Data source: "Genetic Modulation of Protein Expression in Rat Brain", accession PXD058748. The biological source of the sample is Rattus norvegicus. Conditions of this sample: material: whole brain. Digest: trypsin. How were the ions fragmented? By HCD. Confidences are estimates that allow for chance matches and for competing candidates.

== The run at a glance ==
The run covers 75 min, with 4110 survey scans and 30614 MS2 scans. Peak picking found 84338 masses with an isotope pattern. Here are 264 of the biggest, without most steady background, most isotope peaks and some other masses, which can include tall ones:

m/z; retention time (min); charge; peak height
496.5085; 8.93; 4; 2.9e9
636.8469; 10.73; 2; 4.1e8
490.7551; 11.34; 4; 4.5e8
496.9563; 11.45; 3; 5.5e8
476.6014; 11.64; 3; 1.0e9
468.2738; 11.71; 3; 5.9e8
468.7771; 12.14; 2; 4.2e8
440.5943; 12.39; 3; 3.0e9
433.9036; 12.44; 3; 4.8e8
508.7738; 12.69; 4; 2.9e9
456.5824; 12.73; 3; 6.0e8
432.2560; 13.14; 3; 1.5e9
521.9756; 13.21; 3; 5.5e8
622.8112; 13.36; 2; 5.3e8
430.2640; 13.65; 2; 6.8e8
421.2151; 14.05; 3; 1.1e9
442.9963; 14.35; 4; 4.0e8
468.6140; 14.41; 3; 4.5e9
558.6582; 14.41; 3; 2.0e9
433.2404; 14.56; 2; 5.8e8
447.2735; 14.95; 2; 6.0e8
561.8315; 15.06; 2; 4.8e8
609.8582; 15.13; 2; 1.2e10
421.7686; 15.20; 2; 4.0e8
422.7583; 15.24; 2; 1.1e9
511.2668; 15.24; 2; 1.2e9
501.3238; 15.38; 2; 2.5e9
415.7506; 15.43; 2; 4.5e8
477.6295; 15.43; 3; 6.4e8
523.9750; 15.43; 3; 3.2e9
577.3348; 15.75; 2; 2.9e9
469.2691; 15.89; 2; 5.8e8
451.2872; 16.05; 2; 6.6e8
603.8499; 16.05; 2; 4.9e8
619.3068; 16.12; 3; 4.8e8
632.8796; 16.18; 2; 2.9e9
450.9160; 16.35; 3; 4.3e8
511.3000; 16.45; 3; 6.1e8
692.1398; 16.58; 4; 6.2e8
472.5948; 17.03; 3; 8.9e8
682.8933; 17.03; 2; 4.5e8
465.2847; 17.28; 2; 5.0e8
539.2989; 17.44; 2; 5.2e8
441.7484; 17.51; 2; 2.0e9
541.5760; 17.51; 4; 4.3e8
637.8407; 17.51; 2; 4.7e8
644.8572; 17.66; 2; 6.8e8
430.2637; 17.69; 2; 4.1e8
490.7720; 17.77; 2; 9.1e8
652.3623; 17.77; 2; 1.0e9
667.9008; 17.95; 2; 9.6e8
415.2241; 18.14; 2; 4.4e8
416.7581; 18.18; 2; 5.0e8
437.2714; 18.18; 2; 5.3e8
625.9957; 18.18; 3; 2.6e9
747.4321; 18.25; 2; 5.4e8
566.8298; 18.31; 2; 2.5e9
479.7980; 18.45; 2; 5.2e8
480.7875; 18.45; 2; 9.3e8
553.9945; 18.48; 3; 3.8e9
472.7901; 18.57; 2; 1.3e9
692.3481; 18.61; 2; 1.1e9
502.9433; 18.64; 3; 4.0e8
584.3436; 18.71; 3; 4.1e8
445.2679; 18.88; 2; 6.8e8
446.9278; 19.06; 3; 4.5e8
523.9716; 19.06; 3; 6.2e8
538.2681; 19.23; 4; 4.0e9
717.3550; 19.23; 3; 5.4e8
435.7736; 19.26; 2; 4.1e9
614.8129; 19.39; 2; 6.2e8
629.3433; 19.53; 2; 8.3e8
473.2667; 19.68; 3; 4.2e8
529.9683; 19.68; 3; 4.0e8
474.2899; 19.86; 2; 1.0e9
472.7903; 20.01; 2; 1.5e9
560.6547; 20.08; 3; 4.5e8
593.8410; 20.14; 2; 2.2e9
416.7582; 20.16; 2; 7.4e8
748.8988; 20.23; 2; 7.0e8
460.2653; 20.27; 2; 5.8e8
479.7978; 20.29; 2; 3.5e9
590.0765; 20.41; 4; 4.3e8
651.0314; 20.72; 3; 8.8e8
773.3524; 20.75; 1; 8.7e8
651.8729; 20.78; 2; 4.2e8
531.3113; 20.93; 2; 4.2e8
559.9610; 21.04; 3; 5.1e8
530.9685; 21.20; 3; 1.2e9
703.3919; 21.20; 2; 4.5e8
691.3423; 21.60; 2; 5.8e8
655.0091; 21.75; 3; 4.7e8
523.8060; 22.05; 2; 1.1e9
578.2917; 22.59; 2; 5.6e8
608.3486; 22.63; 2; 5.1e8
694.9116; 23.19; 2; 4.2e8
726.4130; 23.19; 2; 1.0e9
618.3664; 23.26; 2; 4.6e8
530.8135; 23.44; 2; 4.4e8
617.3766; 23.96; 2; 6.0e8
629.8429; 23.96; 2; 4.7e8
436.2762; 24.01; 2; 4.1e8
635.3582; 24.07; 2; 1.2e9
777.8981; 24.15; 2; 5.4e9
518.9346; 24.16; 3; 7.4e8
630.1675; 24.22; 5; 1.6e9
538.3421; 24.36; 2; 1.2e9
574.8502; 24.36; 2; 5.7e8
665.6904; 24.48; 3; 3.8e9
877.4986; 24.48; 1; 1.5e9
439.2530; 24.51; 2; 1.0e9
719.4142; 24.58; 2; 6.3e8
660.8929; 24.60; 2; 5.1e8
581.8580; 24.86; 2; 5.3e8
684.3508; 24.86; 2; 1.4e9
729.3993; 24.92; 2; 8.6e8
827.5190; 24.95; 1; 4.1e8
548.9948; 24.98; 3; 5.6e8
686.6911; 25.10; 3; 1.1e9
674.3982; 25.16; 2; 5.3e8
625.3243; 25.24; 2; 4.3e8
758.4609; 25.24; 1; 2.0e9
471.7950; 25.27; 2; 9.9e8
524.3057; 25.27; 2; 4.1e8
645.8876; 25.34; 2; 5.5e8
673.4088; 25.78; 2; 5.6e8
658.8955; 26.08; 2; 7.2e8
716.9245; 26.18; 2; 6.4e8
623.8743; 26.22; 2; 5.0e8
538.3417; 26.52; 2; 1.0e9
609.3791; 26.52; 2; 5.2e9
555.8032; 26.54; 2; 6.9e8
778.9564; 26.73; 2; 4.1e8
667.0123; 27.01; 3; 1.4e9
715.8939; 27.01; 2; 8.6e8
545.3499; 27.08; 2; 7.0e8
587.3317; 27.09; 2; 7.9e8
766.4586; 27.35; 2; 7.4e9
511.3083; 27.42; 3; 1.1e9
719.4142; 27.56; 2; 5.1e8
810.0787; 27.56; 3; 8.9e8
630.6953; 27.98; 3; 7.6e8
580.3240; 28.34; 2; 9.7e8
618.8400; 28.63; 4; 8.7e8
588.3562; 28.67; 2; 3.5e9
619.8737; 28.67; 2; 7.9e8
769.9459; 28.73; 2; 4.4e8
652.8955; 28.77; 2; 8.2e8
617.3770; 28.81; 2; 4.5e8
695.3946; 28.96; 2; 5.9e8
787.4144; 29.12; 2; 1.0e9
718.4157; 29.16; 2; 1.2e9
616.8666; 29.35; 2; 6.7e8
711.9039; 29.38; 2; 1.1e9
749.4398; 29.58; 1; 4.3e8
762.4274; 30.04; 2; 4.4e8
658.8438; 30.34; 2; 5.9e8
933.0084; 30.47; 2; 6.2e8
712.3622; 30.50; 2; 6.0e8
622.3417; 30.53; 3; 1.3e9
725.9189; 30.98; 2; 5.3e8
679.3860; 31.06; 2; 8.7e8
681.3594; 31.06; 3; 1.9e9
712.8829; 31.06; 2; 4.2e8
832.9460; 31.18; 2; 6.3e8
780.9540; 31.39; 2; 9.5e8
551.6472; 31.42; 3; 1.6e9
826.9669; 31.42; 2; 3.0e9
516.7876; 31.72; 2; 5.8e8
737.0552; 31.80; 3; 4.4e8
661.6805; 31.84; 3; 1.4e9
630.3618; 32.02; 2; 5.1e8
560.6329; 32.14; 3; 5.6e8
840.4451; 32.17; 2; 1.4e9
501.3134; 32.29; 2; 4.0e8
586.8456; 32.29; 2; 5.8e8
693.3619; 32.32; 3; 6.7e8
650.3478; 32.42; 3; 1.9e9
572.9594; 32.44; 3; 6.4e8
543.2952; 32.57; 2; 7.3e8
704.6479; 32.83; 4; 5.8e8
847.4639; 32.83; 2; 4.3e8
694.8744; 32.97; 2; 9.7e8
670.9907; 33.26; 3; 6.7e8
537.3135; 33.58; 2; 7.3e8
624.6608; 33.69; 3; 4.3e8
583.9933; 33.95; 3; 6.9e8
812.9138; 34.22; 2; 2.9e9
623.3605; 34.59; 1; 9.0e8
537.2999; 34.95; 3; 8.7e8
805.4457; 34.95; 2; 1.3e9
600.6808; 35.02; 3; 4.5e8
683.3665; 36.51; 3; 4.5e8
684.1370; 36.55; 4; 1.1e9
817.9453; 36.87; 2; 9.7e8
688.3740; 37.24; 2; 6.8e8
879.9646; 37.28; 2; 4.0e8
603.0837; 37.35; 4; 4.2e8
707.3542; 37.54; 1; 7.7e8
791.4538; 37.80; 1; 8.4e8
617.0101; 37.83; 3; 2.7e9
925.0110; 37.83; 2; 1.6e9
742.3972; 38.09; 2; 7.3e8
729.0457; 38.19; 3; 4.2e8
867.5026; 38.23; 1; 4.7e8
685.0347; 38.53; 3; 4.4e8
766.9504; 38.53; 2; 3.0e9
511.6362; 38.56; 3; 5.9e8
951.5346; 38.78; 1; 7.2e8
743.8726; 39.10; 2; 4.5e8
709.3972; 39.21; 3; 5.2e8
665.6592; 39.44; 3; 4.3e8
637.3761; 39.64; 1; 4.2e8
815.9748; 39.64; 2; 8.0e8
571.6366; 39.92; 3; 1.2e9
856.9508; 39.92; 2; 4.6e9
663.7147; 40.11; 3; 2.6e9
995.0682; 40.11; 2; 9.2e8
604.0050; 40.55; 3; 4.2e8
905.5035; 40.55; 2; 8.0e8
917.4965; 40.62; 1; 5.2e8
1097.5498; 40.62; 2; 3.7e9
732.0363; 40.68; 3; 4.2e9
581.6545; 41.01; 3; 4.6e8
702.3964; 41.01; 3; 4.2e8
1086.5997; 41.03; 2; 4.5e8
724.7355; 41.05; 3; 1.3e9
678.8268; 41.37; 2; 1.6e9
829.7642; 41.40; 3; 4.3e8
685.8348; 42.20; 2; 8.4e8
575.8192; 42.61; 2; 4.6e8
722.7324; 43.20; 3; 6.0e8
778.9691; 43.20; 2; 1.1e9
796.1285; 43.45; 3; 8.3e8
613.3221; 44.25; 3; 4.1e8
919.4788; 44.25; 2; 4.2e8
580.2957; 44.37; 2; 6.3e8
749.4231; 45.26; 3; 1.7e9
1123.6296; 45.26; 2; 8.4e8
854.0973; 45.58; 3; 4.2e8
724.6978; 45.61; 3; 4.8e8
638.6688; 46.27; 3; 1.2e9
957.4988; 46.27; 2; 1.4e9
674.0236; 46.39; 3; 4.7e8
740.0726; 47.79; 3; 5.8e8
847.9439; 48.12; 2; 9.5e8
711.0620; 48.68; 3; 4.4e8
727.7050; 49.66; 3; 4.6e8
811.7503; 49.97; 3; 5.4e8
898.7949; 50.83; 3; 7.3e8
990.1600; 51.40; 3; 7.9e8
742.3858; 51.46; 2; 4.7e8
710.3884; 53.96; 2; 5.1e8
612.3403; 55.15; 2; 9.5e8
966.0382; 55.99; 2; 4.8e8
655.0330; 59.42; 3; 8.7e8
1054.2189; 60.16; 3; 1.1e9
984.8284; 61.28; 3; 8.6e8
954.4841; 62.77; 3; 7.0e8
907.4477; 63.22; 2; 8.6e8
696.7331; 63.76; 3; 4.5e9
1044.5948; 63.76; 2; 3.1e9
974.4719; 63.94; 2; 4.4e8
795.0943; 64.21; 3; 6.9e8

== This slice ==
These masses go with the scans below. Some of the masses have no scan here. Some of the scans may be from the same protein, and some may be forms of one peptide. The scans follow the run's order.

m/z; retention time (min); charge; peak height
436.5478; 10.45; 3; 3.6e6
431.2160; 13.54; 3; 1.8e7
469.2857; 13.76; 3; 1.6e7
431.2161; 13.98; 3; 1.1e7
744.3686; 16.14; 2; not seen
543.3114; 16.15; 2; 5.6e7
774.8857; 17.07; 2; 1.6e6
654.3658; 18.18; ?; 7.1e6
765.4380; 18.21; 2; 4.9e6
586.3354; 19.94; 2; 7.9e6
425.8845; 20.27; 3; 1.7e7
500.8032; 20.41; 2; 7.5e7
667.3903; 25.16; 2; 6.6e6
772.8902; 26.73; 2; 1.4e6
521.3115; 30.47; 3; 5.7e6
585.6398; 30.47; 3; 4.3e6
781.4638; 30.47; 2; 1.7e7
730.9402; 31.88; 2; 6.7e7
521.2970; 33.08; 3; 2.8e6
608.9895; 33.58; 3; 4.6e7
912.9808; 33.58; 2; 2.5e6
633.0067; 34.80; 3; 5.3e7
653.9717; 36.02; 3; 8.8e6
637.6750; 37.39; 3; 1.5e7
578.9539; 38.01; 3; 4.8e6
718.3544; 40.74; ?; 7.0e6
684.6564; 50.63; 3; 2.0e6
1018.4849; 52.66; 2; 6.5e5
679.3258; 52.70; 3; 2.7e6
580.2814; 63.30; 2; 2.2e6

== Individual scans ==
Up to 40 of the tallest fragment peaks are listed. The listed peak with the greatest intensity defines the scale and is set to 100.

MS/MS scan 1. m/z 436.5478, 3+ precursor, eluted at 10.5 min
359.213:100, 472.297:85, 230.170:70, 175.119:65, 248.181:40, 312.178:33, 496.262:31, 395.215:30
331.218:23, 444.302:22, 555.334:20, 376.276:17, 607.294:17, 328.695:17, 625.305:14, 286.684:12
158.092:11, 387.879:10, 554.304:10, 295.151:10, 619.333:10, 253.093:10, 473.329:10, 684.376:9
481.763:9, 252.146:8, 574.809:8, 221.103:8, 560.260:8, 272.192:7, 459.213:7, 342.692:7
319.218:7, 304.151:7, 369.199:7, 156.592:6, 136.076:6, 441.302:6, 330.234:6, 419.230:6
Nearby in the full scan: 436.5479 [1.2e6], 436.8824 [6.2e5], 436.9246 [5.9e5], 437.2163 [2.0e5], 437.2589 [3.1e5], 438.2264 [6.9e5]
Matched peaks: y1 at 175.119, y2 at 312.178, y2++ at 156.592, y3 at 459.213, y4 at 560.260, b1 at 359.213, b2 at 472.297, b3 at 619.333, y1-NH3 at 158.092, y2-NH3 at 295.151, y3-CH4SO at 395.215, y4-CH4SO at 496.262, y5-CH4SO at 625.305, b3-CH4SO at 555.334, b4-CH4SO at 684.376, a1 at 331.218, a2 at 444.302, tag ion at 230.170
Candidate: [TMT6plex]-ELM[Oxidation]ETM[Oxidation]HR
P(correct): 99%

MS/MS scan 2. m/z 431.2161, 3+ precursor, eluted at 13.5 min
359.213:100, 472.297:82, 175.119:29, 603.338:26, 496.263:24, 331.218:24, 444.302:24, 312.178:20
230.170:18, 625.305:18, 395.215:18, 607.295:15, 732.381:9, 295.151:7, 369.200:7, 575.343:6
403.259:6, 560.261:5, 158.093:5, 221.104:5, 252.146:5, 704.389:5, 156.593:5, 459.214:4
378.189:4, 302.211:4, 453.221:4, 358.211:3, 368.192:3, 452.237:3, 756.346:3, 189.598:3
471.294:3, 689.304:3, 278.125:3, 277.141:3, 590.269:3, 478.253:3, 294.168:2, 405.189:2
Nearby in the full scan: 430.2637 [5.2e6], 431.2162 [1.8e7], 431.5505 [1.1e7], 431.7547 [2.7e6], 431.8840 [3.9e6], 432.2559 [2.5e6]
Compared with scan 1, this peptide measures about 16.00 Da lighter. The peaks in common include scan 1's b1, b2, y1, y2, y2++, y3 and y4. Moved by the same mass: scan 1's b3 to 603.338.
Matched peaks: y1 at 175.119, y2 at 312.178, y2++ at 156.593, y3 at 459.214, y4 at 560.261, y5 at 689.304, b1 at 359.213, b2 at 472.297, b3 at 603.338, b4 at 732.381, y1-NH3 at 158.093, y2-H2O at 294.168, y2-NH3 at 295.151, y3-CH4SO at 395.215, y4-CH4SO at 496.263, y5-CH4SO at 625.305, y6-CH4SO at 756.346, a1 at 331.218, a2 at 444.302, a3 at 575.343, a4 at 704.389, tag ion at 230.170
Candidate: [TMT6plex]-ELMETM[Oxidation]HR
P(correct): 99%

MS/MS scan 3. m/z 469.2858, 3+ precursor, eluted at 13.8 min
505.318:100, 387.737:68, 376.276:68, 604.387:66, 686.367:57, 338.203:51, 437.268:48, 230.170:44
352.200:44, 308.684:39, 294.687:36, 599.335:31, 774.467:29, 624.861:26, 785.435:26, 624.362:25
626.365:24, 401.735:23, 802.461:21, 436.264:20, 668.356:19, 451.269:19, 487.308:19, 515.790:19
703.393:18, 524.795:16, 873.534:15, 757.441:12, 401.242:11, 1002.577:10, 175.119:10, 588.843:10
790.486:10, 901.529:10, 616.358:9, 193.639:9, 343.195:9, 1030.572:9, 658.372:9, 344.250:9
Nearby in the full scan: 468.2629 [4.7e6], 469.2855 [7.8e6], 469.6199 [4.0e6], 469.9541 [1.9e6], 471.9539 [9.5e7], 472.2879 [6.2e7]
Matched peaks: y1 at 376.276, y2 at 505.318, y3 at 604.387, y5 at 790.486, b1++ at 193.639, b3 at 616.358, b3++ at 308.684, b4 at 703.393, b4++ at 352.200, b5 at 802.461, b5++ at 401.735, b6 at 901.529, b6++ at 451.269, b7 at 1030.572, b7++ at 515.790, y2-H2O at 487.308, b3-NH3 at 599.335, b4-NH3 at 686.367, b4-H2O++ at 343.195, b5-NH3 at 785.435, a5 at 774.467, a6 at 873.534, a7 at 1002.577, tag ion at 230.170
Candidate: [TMT6plex]-RTESVVEK[TMT6plex]
P(correct): 99%

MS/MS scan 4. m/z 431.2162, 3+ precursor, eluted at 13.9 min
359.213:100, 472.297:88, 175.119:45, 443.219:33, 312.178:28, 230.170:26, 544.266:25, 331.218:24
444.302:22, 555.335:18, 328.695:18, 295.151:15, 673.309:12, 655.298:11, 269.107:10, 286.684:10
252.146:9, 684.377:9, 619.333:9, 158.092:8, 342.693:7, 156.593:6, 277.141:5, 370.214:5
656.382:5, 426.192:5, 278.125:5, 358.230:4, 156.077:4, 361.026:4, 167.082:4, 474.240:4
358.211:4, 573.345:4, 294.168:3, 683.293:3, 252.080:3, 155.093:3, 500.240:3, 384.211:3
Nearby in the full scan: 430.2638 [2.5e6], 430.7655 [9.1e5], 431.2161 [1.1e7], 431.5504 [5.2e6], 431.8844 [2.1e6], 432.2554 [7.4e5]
The same precursor as scan 2 and at about the same time. A modification may sit on another residue here, which would move the fragments between the two sites. Shared peaks include that scan's b1, b2, y1, y2 and y2++.
Matched peaks: y1 at 175.119, y2 at 312.178, y2++ at 156.593, y3 at 443.219, y4 at 544.266, y5 at 673.309, b1 at 359.213, b2 at 472.297, b3 at 619.333, y1-NH3 at 158.092, y2-H2O at 294.168, y2-NH3 at 295.151, y3-NH3 at 426.192, y5-H2O at 655.298, b3-CH4SO at 555.335, b4-CH4SO at 684.377, a1 at 331.218, a2 at 444.302, internal MH at 269.107, tag ion at 230.170
Candidate: [TMT6plex]-ELM[Oxidation]ETMHR
P(correct): 99%

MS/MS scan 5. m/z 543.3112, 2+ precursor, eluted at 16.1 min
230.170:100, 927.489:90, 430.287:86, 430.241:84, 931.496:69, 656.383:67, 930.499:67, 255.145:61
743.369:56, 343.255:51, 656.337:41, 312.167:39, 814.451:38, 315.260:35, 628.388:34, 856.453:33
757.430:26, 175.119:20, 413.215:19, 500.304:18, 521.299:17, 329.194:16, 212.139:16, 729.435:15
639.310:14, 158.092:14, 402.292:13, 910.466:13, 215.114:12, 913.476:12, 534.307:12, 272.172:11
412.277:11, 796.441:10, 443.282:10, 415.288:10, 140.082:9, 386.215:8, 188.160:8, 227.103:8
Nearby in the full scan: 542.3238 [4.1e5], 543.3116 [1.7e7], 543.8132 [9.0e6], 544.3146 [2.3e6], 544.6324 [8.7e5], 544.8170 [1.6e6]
Matched peaks: y1 at 175.119, y2 at 272.172, y3 at 329.194, y4 at 430.241, y6 at 656.337, y7 at 743.369, b1 at 343.255, b2 at 430.287, b4 at 656.383, b5 at 757.430, b6 at 814.451, y1-NH3 at 158.092, y2-NH3 at 255.145, y3-NH3 at 312.167, y4-NH3 at 413.215, y6-NH3 at 639.310, b2-H2O at 412.277, b6-H2O at 796.441, a1 at 315.260, a2 at 402.292, a4 at 628.388, a5 at 729.435, parent-H2O++ at 534.307, internal PE at 227.103, tag ion at 230.170
Candidate: [TMT6plex]-LSPETGPR
P(correct): 99%

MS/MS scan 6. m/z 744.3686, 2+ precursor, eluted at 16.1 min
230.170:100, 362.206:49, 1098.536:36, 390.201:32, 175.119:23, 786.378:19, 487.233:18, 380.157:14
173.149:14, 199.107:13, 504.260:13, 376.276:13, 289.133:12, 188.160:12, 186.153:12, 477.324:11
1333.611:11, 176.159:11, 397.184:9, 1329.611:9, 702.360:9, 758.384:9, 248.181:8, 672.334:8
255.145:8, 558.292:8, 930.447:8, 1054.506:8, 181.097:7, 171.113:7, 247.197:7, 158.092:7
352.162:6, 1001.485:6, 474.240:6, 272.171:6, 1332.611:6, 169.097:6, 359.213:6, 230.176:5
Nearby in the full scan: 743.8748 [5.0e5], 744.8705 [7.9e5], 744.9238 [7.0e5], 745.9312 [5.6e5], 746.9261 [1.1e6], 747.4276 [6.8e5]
Matched peaks: y1 at 175.119, y4 at 504.260, y6 at 702.360, y9 at 930.447, y10 at 1001.485, y11 at 1098.536, b1 at 390.201, b3 at 558.292, b5 at 672.334, b6 at 786.378, y1-NH3 at 158.092, y2-NH3 at 289.133, y4-NH3 at 487.233, a1 at 362.206, a6 at 758.384, internal PA at 169.097, internal PT-CO at 171.113, internal PT-H2O at 181.097, internal PT at 199.107, internal PAGGN at 397.184, tag ion at 230.170
Candidate: [TMT6plex]-C[Carbamidomethyl]PAGGNPTPTMR
P(correct): 99%

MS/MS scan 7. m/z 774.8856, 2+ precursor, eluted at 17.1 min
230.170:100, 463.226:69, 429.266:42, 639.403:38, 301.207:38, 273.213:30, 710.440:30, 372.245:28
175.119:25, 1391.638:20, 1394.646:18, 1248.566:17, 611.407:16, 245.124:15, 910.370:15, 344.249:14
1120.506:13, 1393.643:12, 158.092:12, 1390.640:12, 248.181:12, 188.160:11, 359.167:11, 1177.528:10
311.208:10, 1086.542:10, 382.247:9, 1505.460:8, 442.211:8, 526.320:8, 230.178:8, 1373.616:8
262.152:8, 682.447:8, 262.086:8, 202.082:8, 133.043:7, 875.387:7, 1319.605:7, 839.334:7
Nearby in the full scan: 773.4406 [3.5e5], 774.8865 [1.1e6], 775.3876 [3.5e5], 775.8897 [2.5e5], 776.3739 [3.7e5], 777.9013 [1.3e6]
Matched peaks: y1 at 175.119, y2 at 262.152, y4 at 463.226, y7 at 839.334, y8 at 910.370, y10 at 1120.506, y11 at 1177.528, y12 at 1248.566, b1 at 301.207, b2 at 372.245, b3 at 429.266, b4 at 526.320, b5 at 639.403, b6 at 710.440, b9 at 1086.542, y1-NH3 at 158.092, y2-NH3 at 245.124, y3-NH3 at 359.167, a1 at 273.213, a2 at 344.249, a5 at 611.407, a6 at 682.447, internal SN at 202.082, internal C[Carbamidomethyl]T at 262.086, internal PLAC[Carbamidomethyl] at 442.211, C(cam) immonium at 133.043, tag ion at 230.170
Candidate: [TMT6plex]-AAGPLAC[Carbamidomethyl]TDSNSR
P(correct): 99%

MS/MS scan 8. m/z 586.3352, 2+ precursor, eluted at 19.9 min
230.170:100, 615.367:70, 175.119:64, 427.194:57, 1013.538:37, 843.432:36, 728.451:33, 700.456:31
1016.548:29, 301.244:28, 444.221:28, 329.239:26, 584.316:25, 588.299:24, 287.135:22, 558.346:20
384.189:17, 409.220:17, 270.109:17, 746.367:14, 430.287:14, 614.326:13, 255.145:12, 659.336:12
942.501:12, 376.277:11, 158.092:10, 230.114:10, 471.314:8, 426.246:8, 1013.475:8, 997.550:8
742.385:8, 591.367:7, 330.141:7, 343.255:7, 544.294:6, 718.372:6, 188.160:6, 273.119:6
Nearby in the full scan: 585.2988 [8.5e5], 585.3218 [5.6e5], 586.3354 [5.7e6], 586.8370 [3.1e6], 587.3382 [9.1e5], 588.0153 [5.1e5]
Matched peaks: y1 at 175.119, y4 at 444.221, y6 at 614.326, y7 at 742.385, y8 at 843.432, b1 at 329.239, b2 at 430.287, b3 at 558.346, b4 at 615.367, b5 at 728.451, b8 at 997.550, y1-NH3 at 158.092, y2-NH3 at 273.119, y3-NH3 at 330.141, y4-NH3 at 427.194, a1 at 301.244, a5 at 700.456, internal TQ at 230.114, internal PGD at 270.109, internal TQG at 287.135, tag ion at 230.170
Candidate: [TMT6plex]-VTQGLPGDR
P(correct): 99%
Probably mixed in: [TMT6plex]-GWDASPGPR, 2+, precursor 586.31. Ions: y4 at 426.246, y6 at 584.316, b3 at 588.299, b4 at 659.336, b5 at 746.367

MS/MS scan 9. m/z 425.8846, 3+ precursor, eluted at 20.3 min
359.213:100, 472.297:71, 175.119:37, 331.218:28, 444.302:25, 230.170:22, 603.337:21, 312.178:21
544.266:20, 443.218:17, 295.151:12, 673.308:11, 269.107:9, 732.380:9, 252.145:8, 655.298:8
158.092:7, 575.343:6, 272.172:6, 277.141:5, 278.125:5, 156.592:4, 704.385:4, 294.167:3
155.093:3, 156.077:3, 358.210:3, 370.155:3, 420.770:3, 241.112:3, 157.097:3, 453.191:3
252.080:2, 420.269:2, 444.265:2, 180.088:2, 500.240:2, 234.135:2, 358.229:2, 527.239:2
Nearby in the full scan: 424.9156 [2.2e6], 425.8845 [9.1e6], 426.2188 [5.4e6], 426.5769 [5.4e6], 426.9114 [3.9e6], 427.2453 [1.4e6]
Against scan 2, this peptide measures about 15.99 Da lighter. The peaks in common include that scan's b1, b2, b3, b4, y1, y2 and y2++. Shifted by that mass: scan 2's y3 to 443.218, y4 to 544.266, y5 to 673.308.
Matched peaks: y1 at 175.119, y2 at 312.178, y2++ at 156.592, y3 at 443.218, y4 at 544.266, y5 at 673.308, b1 at 359.213, b2 at 472.297, b3 at 603.337, b4 at 732.380, y1-NH3 at 158.092, y2-H2O at 294.167, y2-NH3 at 295.151, y4-NH3 at 527.239, y5-H2O at 655.298, a1 at 331.218, a2 at 444.302, a3 at 575.343, a4 at 704.385, internal MH-CO at 241.112, internal MH at 269.107, internal TMH at 370.155, tag ion at 230.170
Candidate: [TMT6plex]-ELMETMHR
P(correct): 99%

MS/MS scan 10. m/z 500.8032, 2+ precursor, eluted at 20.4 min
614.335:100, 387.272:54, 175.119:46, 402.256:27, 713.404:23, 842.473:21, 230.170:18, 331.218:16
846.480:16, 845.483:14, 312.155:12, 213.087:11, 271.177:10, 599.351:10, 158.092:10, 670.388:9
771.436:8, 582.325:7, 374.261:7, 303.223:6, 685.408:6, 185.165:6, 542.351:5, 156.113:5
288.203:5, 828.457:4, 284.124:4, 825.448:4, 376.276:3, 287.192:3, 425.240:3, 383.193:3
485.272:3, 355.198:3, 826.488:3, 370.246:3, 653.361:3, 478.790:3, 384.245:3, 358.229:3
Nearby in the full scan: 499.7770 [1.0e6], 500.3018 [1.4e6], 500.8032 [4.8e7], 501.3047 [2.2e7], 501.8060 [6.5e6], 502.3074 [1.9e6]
Matched peaks: y1 at 175.119, y2 at 288.203, y3 at 387.272, y5 at 599.351, y6 at 670.388, b1 at 331.218, b2 at 402.256, b4 at 614.335, b5 at 713.404, b6 at 826.488, y1-NH3 at 158.092, y2-NH3 at 271.177, y3-NH3 at 370.246, y4-NH3 at 485.272, y5-NH3 at 582.325, y6-NH3 at 653.361, b2-H2O at 384.245, a1 at 303.223, a2 at 374.261, a5 at 685.408, internal PD at 213.087, internal APD at 284.124, internal PDV at 312.155, internal APDV at 383.193, internal PDVL at 425.240, tag ion at 230.170
Candidate: [TMT6plex]-TAPDVLR
P(correct): 90%

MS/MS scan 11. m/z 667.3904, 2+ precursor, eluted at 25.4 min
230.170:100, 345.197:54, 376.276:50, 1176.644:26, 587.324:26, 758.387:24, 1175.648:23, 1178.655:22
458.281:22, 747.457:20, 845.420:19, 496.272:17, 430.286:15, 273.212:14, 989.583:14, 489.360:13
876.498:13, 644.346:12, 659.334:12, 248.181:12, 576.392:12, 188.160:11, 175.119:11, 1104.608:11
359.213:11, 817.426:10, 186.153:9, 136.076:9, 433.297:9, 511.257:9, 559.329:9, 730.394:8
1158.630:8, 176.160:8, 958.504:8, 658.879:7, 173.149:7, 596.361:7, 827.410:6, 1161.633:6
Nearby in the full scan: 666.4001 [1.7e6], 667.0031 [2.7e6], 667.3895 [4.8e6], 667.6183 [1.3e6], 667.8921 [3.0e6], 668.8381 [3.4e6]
Matched peaks: y1 at 376.276, y2 at 489.360, y3 at 576.392, y5 at 747.457, y6 at 876.498, y7 at 989.583, b1 at 345.197, b2 at 458.281, b3 at 587.324, b4 at 644.346, b5 at 758.387, b6 at 845.420, b7 at 958.504, b6-H2O at 827.410, a2 at 430.286, a3 at 559.329, a5 at 730.394, a6 at 817.426, parent-NH3++ at 658.879, tag ion at 230.170
Candidate: [TMT6plex]-DLEGNSLK[TMT6plex]
P(correct): 99%

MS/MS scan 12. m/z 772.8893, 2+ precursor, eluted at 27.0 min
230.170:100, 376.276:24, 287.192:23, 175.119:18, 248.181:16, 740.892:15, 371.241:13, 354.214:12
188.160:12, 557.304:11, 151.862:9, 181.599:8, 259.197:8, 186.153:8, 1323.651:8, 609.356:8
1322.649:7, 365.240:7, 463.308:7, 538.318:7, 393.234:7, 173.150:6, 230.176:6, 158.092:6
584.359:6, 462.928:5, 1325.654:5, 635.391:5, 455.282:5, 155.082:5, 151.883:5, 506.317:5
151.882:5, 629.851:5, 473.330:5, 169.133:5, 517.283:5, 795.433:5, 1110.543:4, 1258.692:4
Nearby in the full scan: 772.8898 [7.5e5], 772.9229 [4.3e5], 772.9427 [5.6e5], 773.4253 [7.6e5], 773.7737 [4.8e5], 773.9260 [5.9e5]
Matched peaks: y1 at 175.119, y3 at 371.241, y5 at 557.304, b1 at 287.192, b3 at 455.282, y1-NH3 at 158.092, y3-NH3 at 354.214, b4-CH4SO at 538.318, b5-CH4SO at 609.356, b6-CH4SO at 795.433, b9-CH4SO at 1110.543, a1 at 259.197, parent-CH4SO++ at 740.892, tag ion at 230.170
Candidate: [TMT6plex]-GPAM[Oxidation]AWEGEPVR
P(correct): 90%

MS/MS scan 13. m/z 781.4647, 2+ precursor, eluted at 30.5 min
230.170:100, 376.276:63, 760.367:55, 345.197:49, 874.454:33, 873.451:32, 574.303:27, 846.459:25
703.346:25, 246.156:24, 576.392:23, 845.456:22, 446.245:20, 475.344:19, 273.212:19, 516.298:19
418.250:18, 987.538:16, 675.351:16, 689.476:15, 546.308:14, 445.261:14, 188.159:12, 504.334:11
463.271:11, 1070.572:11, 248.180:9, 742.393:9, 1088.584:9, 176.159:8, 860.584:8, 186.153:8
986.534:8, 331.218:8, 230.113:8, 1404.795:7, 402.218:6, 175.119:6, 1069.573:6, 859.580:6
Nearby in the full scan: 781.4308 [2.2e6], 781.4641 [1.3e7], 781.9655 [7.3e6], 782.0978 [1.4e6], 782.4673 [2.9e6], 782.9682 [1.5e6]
Matched peaks: y1 at 376.276, y2 at 475.344, y3 at 576.392, y4 at 689.476, y6 at 859.580, b1 at 345.197, b2 at 446.245, b3 at 574.303, b4 at 703.346, b5 at 760.367, b6 at 873.451, b7 at 986.534, b8-H2O at 1069.573, a2 at 418.250, a3 at 546.308, a4 at 675.351, a6 at 845.456, internal TQ at 230.113, tag ion at 230.170, b6 13C at 874.454
Candidate: [TMT6plex]-DTQEGIITVK[TMT6plex]
P(correct): 99%

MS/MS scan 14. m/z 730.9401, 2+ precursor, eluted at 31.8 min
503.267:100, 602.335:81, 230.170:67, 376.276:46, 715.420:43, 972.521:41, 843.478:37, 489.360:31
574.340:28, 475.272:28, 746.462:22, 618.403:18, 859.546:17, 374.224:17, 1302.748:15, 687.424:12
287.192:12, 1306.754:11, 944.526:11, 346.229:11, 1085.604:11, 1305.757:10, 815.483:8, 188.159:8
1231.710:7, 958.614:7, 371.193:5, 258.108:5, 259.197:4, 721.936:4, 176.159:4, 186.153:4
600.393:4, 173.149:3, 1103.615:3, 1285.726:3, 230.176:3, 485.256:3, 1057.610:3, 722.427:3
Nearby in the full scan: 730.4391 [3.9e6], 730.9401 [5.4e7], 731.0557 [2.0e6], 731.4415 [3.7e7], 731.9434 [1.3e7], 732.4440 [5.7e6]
Matched peaks: y1 at 376.276, y2 at 489.360, y3 at 618.403, y4 at 746.462, y5 at 859.546, y6 at 958.614, b1 at 287.192, b2 at 374.224, b3 at 503.267, b4 at 602.335, b5 at 715.420, b6 at 843.478, b7 at 972.521, b8 at 1085.604, y3-H2O at 600.393, b3-H2O at 485.256, a1 at 259.197, a2 at 346.229, a3 at 475.272, a4 at 574.340, a5 at 687.424, a6 at 815.483, a7 at 944.526, a8 at 1057.610, parent-H2O++ at 721.936, parent-NH3++ at 722.427, internal QE at 258.108, internal IQE at 371.193, tag ion at 230.170
Candidate: [TMT6plex]-GSEVIQEIK[TMT6plex]
P(correct): 99%

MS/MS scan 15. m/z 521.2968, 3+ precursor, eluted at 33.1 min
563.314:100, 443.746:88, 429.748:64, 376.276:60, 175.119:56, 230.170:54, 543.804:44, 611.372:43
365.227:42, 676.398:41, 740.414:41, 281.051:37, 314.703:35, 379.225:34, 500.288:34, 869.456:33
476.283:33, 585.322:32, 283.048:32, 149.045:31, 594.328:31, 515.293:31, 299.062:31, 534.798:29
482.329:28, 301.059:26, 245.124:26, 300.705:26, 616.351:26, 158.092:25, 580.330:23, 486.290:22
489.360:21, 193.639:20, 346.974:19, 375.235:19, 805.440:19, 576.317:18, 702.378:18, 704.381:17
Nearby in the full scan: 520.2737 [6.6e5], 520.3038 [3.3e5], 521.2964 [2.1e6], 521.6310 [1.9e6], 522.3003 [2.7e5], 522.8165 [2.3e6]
Matched peaks: y1 at 175.119, y3 at 375.235, y4 at 476.283, y5 at 563.314, y6 at 676.398, y7 at 805.440, b1++ at 193.639, b3++ at 314.703, b4++ at 379.225, b5++ at 443.746, b6++ at 500.288, b7++ at 543.804, b8++ at 594.328, y1-NH3 at 158.092, y2-NH3 at 245.124, b2-NH3 at 482.329, b3-NH3 at 611.372, b4-NH3 at 740.414, b5-NH3 at 869.456, b7-H2O++ at 534.798, b8-H2O++ at 585.322, parent-H2O+++ at 515.293, tag ion at 230.170
Candidate: [TMT6plex]-RLEEELSTLSR
P(correct): 99%

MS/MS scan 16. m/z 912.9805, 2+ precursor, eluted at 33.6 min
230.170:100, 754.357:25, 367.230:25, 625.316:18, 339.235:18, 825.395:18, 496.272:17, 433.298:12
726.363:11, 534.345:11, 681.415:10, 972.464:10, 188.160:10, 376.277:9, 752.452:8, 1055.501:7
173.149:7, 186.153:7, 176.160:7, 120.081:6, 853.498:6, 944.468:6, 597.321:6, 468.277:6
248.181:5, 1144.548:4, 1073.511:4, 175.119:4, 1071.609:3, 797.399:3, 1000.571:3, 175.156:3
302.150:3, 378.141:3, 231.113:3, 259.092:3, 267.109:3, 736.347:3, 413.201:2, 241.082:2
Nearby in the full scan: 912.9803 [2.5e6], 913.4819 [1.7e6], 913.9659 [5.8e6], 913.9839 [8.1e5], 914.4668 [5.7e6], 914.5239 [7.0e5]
Matched peaks: y1 at 376.277, y2 at 433.298, y3 at 534.345, y4 at 681.415, y5 at 752.452, y6 at 853.498, y7 at 1000.571, y8 at 1071.609, b1 at 367.230, b2 at 496.272, b3 at 625.316, b4 at 754.357, b5 at 825.395, b6 at 972.464, b7 at 1073.511, b8 at 1144.548, b4-H2O at 736.347, b7-H2O at 1055.501, a1 at 339.235, a2 at 468.277, a3 at 597.321, a4 at 726.363, a5 at 797.399, a6 at 944.468, internal EE-H2O at 241.082, internal EE at 259.092, F immonium at 120.081, tag ion at 230.170
Candidate: [TMT6plex]-HEEEAFTAFTGK[TMT6plex]
P(correct): 99%

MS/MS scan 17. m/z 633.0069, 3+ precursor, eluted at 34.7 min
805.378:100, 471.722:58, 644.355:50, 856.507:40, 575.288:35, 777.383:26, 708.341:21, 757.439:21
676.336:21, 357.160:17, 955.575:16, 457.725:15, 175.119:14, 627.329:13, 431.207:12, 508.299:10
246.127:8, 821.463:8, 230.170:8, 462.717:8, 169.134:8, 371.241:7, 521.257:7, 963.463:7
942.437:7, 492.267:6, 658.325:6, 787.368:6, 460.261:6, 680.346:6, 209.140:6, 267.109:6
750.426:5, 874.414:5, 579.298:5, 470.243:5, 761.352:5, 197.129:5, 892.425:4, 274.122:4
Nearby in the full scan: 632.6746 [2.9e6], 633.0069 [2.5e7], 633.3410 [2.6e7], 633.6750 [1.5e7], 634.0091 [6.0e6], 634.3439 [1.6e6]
Matched peaks: y1 at 175.119, y5 at 644.355, y6 at 757.439, y7 at 856.507, y8 at 955.575, b2 at 460.261, b3 at 575.288, b4 at 676.336, b5 at 805.378, b6 at 942.437, b6++ at 471.722, b7++ at 521.257, b9++ at 627.329, y3-NH3 at 431.207, b4-H2O at 658.325, b5-H2O at 787.368, b6-H2O++ at 462.717, a5 at 777.383, internal PV-CO at 169.134, internal PV at 197.129, internal C[Carbamidomethyl]L-CO at 246.127, internal EH at 267.109, internal C[Carbamidomethyl]L at 274.122, internal PVC[Carbamidomethyl] at 357.160, internal IPVC[Carbamidomethyl] at 470.243, tag ion at 230.170
Candidate: [TMT6plex]-TEDTEHVVIPVC[Carbamidomethyl]LR
P(correct): 99%

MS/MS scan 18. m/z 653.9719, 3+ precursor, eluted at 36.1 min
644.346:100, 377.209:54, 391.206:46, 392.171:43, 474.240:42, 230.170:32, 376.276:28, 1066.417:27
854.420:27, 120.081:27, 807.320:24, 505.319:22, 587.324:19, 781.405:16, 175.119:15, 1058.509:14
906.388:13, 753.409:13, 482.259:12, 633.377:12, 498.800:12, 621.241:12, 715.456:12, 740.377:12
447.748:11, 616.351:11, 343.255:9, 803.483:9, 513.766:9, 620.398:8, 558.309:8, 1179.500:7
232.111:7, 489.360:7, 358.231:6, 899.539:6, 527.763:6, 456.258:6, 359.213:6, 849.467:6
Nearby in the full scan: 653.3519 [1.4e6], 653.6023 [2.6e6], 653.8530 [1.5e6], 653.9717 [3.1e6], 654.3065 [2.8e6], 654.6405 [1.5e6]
Matched peaks: y1 at 175.119, y3 at 392.171, y5 at 621.241, y6 at 807.320, y7 at 906.388, y8 at 1066.417, y9 at 1179.500, b1 at 359.213, b2 at 474.240, b3 at 587.324, b4 at 644.346, b5 at 781.405, b5++ at 391.206, b6++ at 447.748, b7++ at 527.763, a4 at 616.351, a5 at 753.409, tag ion at 230.170
Candidate: [TMT6plex]-EDLGHLC[Carbamidomethyl]VWNDGC[Carbamidomethyl]R
P(correct): 99%

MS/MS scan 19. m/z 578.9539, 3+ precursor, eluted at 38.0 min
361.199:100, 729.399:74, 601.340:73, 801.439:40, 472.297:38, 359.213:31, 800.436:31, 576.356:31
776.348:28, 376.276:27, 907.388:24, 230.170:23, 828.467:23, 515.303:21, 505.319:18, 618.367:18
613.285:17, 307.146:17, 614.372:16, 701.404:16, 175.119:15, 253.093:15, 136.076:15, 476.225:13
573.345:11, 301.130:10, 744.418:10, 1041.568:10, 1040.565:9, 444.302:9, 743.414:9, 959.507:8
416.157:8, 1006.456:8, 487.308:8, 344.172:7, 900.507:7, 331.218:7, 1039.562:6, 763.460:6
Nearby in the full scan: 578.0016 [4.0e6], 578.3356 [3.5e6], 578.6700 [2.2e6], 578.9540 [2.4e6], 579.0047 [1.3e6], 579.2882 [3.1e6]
Matched peaks: y1 at 175.119, y2 at 361.199, y3 at 476.225, y4 at 613.285, y4++ at 307.146, y5 at 776.348, y6 at 907.388, y7 at 1006.456, b1 at 359.213, b2 at 472.297, b3 at 601.340, b4 at 729.399, b5 at 828.467, b6 at 959.507, y2-NH3 at 344.172, a1 at 331.218, a2 at 444.302, a3 at 573.345, a4 at 701.404, internal HD at 253.093, internal YH at 301.130, internal YHD at 416.157, Y immonium at 136.076, tag ion at 230.170
Candidate: [TMT6plex]-EIEQVMYHDWR
P(correct): 99%

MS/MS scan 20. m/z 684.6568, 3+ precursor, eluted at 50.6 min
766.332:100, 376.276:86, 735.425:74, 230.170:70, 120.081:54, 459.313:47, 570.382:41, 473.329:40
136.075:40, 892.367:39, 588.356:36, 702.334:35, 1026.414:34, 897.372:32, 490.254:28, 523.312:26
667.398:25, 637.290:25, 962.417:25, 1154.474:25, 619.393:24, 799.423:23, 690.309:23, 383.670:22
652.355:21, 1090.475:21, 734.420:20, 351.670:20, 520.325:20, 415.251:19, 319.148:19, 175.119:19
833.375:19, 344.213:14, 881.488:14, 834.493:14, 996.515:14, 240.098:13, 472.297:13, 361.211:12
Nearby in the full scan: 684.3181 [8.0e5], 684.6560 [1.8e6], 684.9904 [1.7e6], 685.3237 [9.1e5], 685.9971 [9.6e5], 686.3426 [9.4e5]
Matched peaks: y1 at 376.276, y2 at 523.312, y3 at 652.355, y4 at 799.423, b1 at 361.211, b2 at 490.254, b3 at 637.290, b4 at 766.332, b5 at 897.372, b6 at 1026.414, b7 at 1154.474, y2-CH4SO at 459.313, y3-CH4SO at 588.356, y4-CH4SO at 735.425, y5-CH4SO at 834.493, b4-CH4SO at 702.334, b5-CH4SO at 833.375, b6-CH4SO at 962.417, b7-CH4SO at 1090.475, F immonium at 120.081, tag ion at 230.170
Candidate: [TMT6plex]-MEM[Oxidation]EMEQVFEM[Oxidation]K[TMT6plex]
P(correct): 99%

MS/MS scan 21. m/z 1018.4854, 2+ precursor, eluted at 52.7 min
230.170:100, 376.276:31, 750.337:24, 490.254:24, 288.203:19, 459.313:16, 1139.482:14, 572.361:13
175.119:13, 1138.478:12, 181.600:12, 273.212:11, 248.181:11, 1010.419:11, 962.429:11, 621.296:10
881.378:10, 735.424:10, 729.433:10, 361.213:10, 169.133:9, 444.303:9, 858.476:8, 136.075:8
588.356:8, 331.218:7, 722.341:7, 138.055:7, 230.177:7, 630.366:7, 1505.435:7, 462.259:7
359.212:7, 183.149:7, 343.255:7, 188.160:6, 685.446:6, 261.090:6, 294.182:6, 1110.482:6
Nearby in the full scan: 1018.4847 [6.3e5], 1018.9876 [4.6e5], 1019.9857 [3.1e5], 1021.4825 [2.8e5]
Against scan 20, this peptide measures about 15.99 Da lighter. Recurring here: that scan's b1, b2 and y1. Moved by the same mass: that scan's b3 to 621.296, b4 to 750.337, b5 to 881.378, b6 to 1010.419, b7 to 1138.478.
Matched peaks: y1 at 376.276, b1 at 361.213, b2 at 490.254, b3 at 621.296, b4 at 750.337, b5 at 881.378, b6 at 1010.419, b7 at 1138.478, y2-CH4SO at 459.313, y3-CH4SO at 588.356, y4-CH4SO at 735.424, a2 at 462.259, a4 at 722.341, a7 at 1110.482, tag ion at 230.170, b7 13C at 1139.482
Candidate: [TMT6plex]-MEMEMEQVFEM[Oxidation]K[TMT6plex]
P(correct): 99%

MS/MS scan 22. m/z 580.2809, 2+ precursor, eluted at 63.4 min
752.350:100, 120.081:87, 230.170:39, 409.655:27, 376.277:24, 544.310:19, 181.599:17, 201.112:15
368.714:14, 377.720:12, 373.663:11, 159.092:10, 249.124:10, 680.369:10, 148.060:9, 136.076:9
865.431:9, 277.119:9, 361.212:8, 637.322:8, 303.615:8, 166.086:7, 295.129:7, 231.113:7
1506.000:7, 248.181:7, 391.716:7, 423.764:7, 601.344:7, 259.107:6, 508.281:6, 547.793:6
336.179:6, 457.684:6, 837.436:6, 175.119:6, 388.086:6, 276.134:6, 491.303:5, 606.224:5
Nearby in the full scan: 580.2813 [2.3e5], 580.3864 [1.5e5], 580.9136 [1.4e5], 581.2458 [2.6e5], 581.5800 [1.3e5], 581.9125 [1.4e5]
Matched peaks: y1 at 148.060, y2 at 295.129, b1 at 361.212, b2 at 508.281, b3 at 637.322, b4 at 752.350, b5 at 865.431, y2-H2O at 277.119, a5 at 837.436, F immonium at 120.081, tag ion at 230.170
Candidate: [TMT6plex]-MFEDLFE
P(correct): 98%

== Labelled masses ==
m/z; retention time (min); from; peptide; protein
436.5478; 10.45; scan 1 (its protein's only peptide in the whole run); [TMT6plex]-ELM[Oxidation]ETM[Oxidation]HR; Vps28 (rests on one peptide)
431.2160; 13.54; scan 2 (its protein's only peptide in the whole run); [TMT6plex]-ELMETM[Oxidation]HR; Vps28 (rests on one peptide)
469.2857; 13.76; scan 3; [TMT6plex]-RTESVVEK[TMT6plex]; Plxnd1
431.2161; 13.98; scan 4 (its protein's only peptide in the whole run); [TMT6plex]-ELM[Oxidation]ETMHR; Vps28 (rests on one peptide)
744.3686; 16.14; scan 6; [TMT6plex]-C[Carbamidomethyl]PAGGNPTPTMR; Fgfr2
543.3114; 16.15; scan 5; [TMT6plex]-LSPETGPR; Plxna1
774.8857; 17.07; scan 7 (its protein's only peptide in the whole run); [TMT6plex]-AAGPLAC[Carbamidomethyl]TDSNSR; Prag1 (rests on one peptide)
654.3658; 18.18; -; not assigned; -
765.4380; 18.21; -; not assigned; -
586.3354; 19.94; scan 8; [TMT6plex]-VTQGLPGDR; Ddr1
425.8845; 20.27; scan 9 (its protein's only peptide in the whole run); [TMT6plex]-ELMETMHR; Vps28 (rests on one peptide)
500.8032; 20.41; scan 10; [TMT6plex]-TAPDVLR; Ptprd
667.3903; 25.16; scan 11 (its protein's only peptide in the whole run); [TMT6plex]-DLEGNSLK[TMT6plex]; Pcdh19 (rests on one peptide)
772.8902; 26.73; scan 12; [TMT6plex]-GPAM[Oxidation]AWEGEPVR; Ddr1
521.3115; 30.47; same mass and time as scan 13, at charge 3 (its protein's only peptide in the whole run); [TMT6plex]-DTQEGIITVK[TMT6plex]; Cdh10 (rests on one peptide)
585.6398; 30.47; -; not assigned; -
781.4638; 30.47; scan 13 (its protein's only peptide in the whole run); [TMT6plex]-DTQEGIITVK[TMT6plex]; Cdh10 (rests on one peptide)
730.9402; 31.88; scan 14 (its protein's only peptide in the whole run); [TMT6plex]-GSEVIQEIK[TMT6plex]; Ro60 (rests on one peptide)
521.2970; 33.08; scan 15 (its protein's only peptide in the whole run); [TMT6plex]-RLEEELSTLSR; Ccdc141 (rests on one peptide)
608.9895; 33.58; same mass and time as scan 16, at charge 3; [TMT6plex]-HEEEAFTAFTGK[TMT6plex]; Mrps34
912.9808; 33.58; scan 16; [TMT6plex]-HEEEAFTAFTGK[TMT6plex]; Mrps34
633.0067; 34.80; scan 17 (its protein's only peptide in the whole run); [TMT6plex]-TEDTEHVVIPVC[Carbamidomethyl]LR; Usp15 (rests on one peptide)
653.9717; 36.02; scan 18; [TMT6plex]-EDLGHLC[Carbamidomethyl]VWNDGC[Carbamidomethyl]R; Plxnd1
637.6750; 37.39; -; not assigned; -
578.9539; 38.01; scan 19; [TMT6plex]-EIEQVMYHDWR; Mrps34
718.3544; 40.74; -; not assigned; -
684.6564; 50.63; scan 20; [TMT6plex]-MEM[Oxidation]EMEQVFEM[Oxidation]K[TMT6plex]; Septin7
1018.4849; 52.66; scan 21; [TMT6plex]-MEMEMEQVFEM[Oxidation]K[TMT6plex]; Septin7
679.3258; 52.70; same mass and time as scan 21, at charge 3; [TMT6plex]-MEMEMEQVFEM[Oxidation]K[TMT6plex]; Septin7
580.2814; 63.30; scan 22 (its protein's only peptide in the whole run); [TMT6plex]-MFEDLFE; Gtf2e1 (rests on one peptide)

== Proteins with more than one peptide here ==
- Scans 3 and 18: 2 peptides of Plexin-D1 (Plxnd1, D4AA77). These scans cover residues 936-949 and 1556-1563 of its 1996 residues.
- Scans 8 and 12: 2 peptides of Epithelial discoidin domain-containing receptor 1 (Ddr1, A6KT95). These scans cover residues 309-320 and 719-727 of its 910 residues.
- Scans 16 and 19: 2 peptides of SplA/ryanodine receptor domain and SOCS box containing 3 (Mrps34, D4ABM5). These scans cover residues 160-170 and 175-186 of its 248 residues.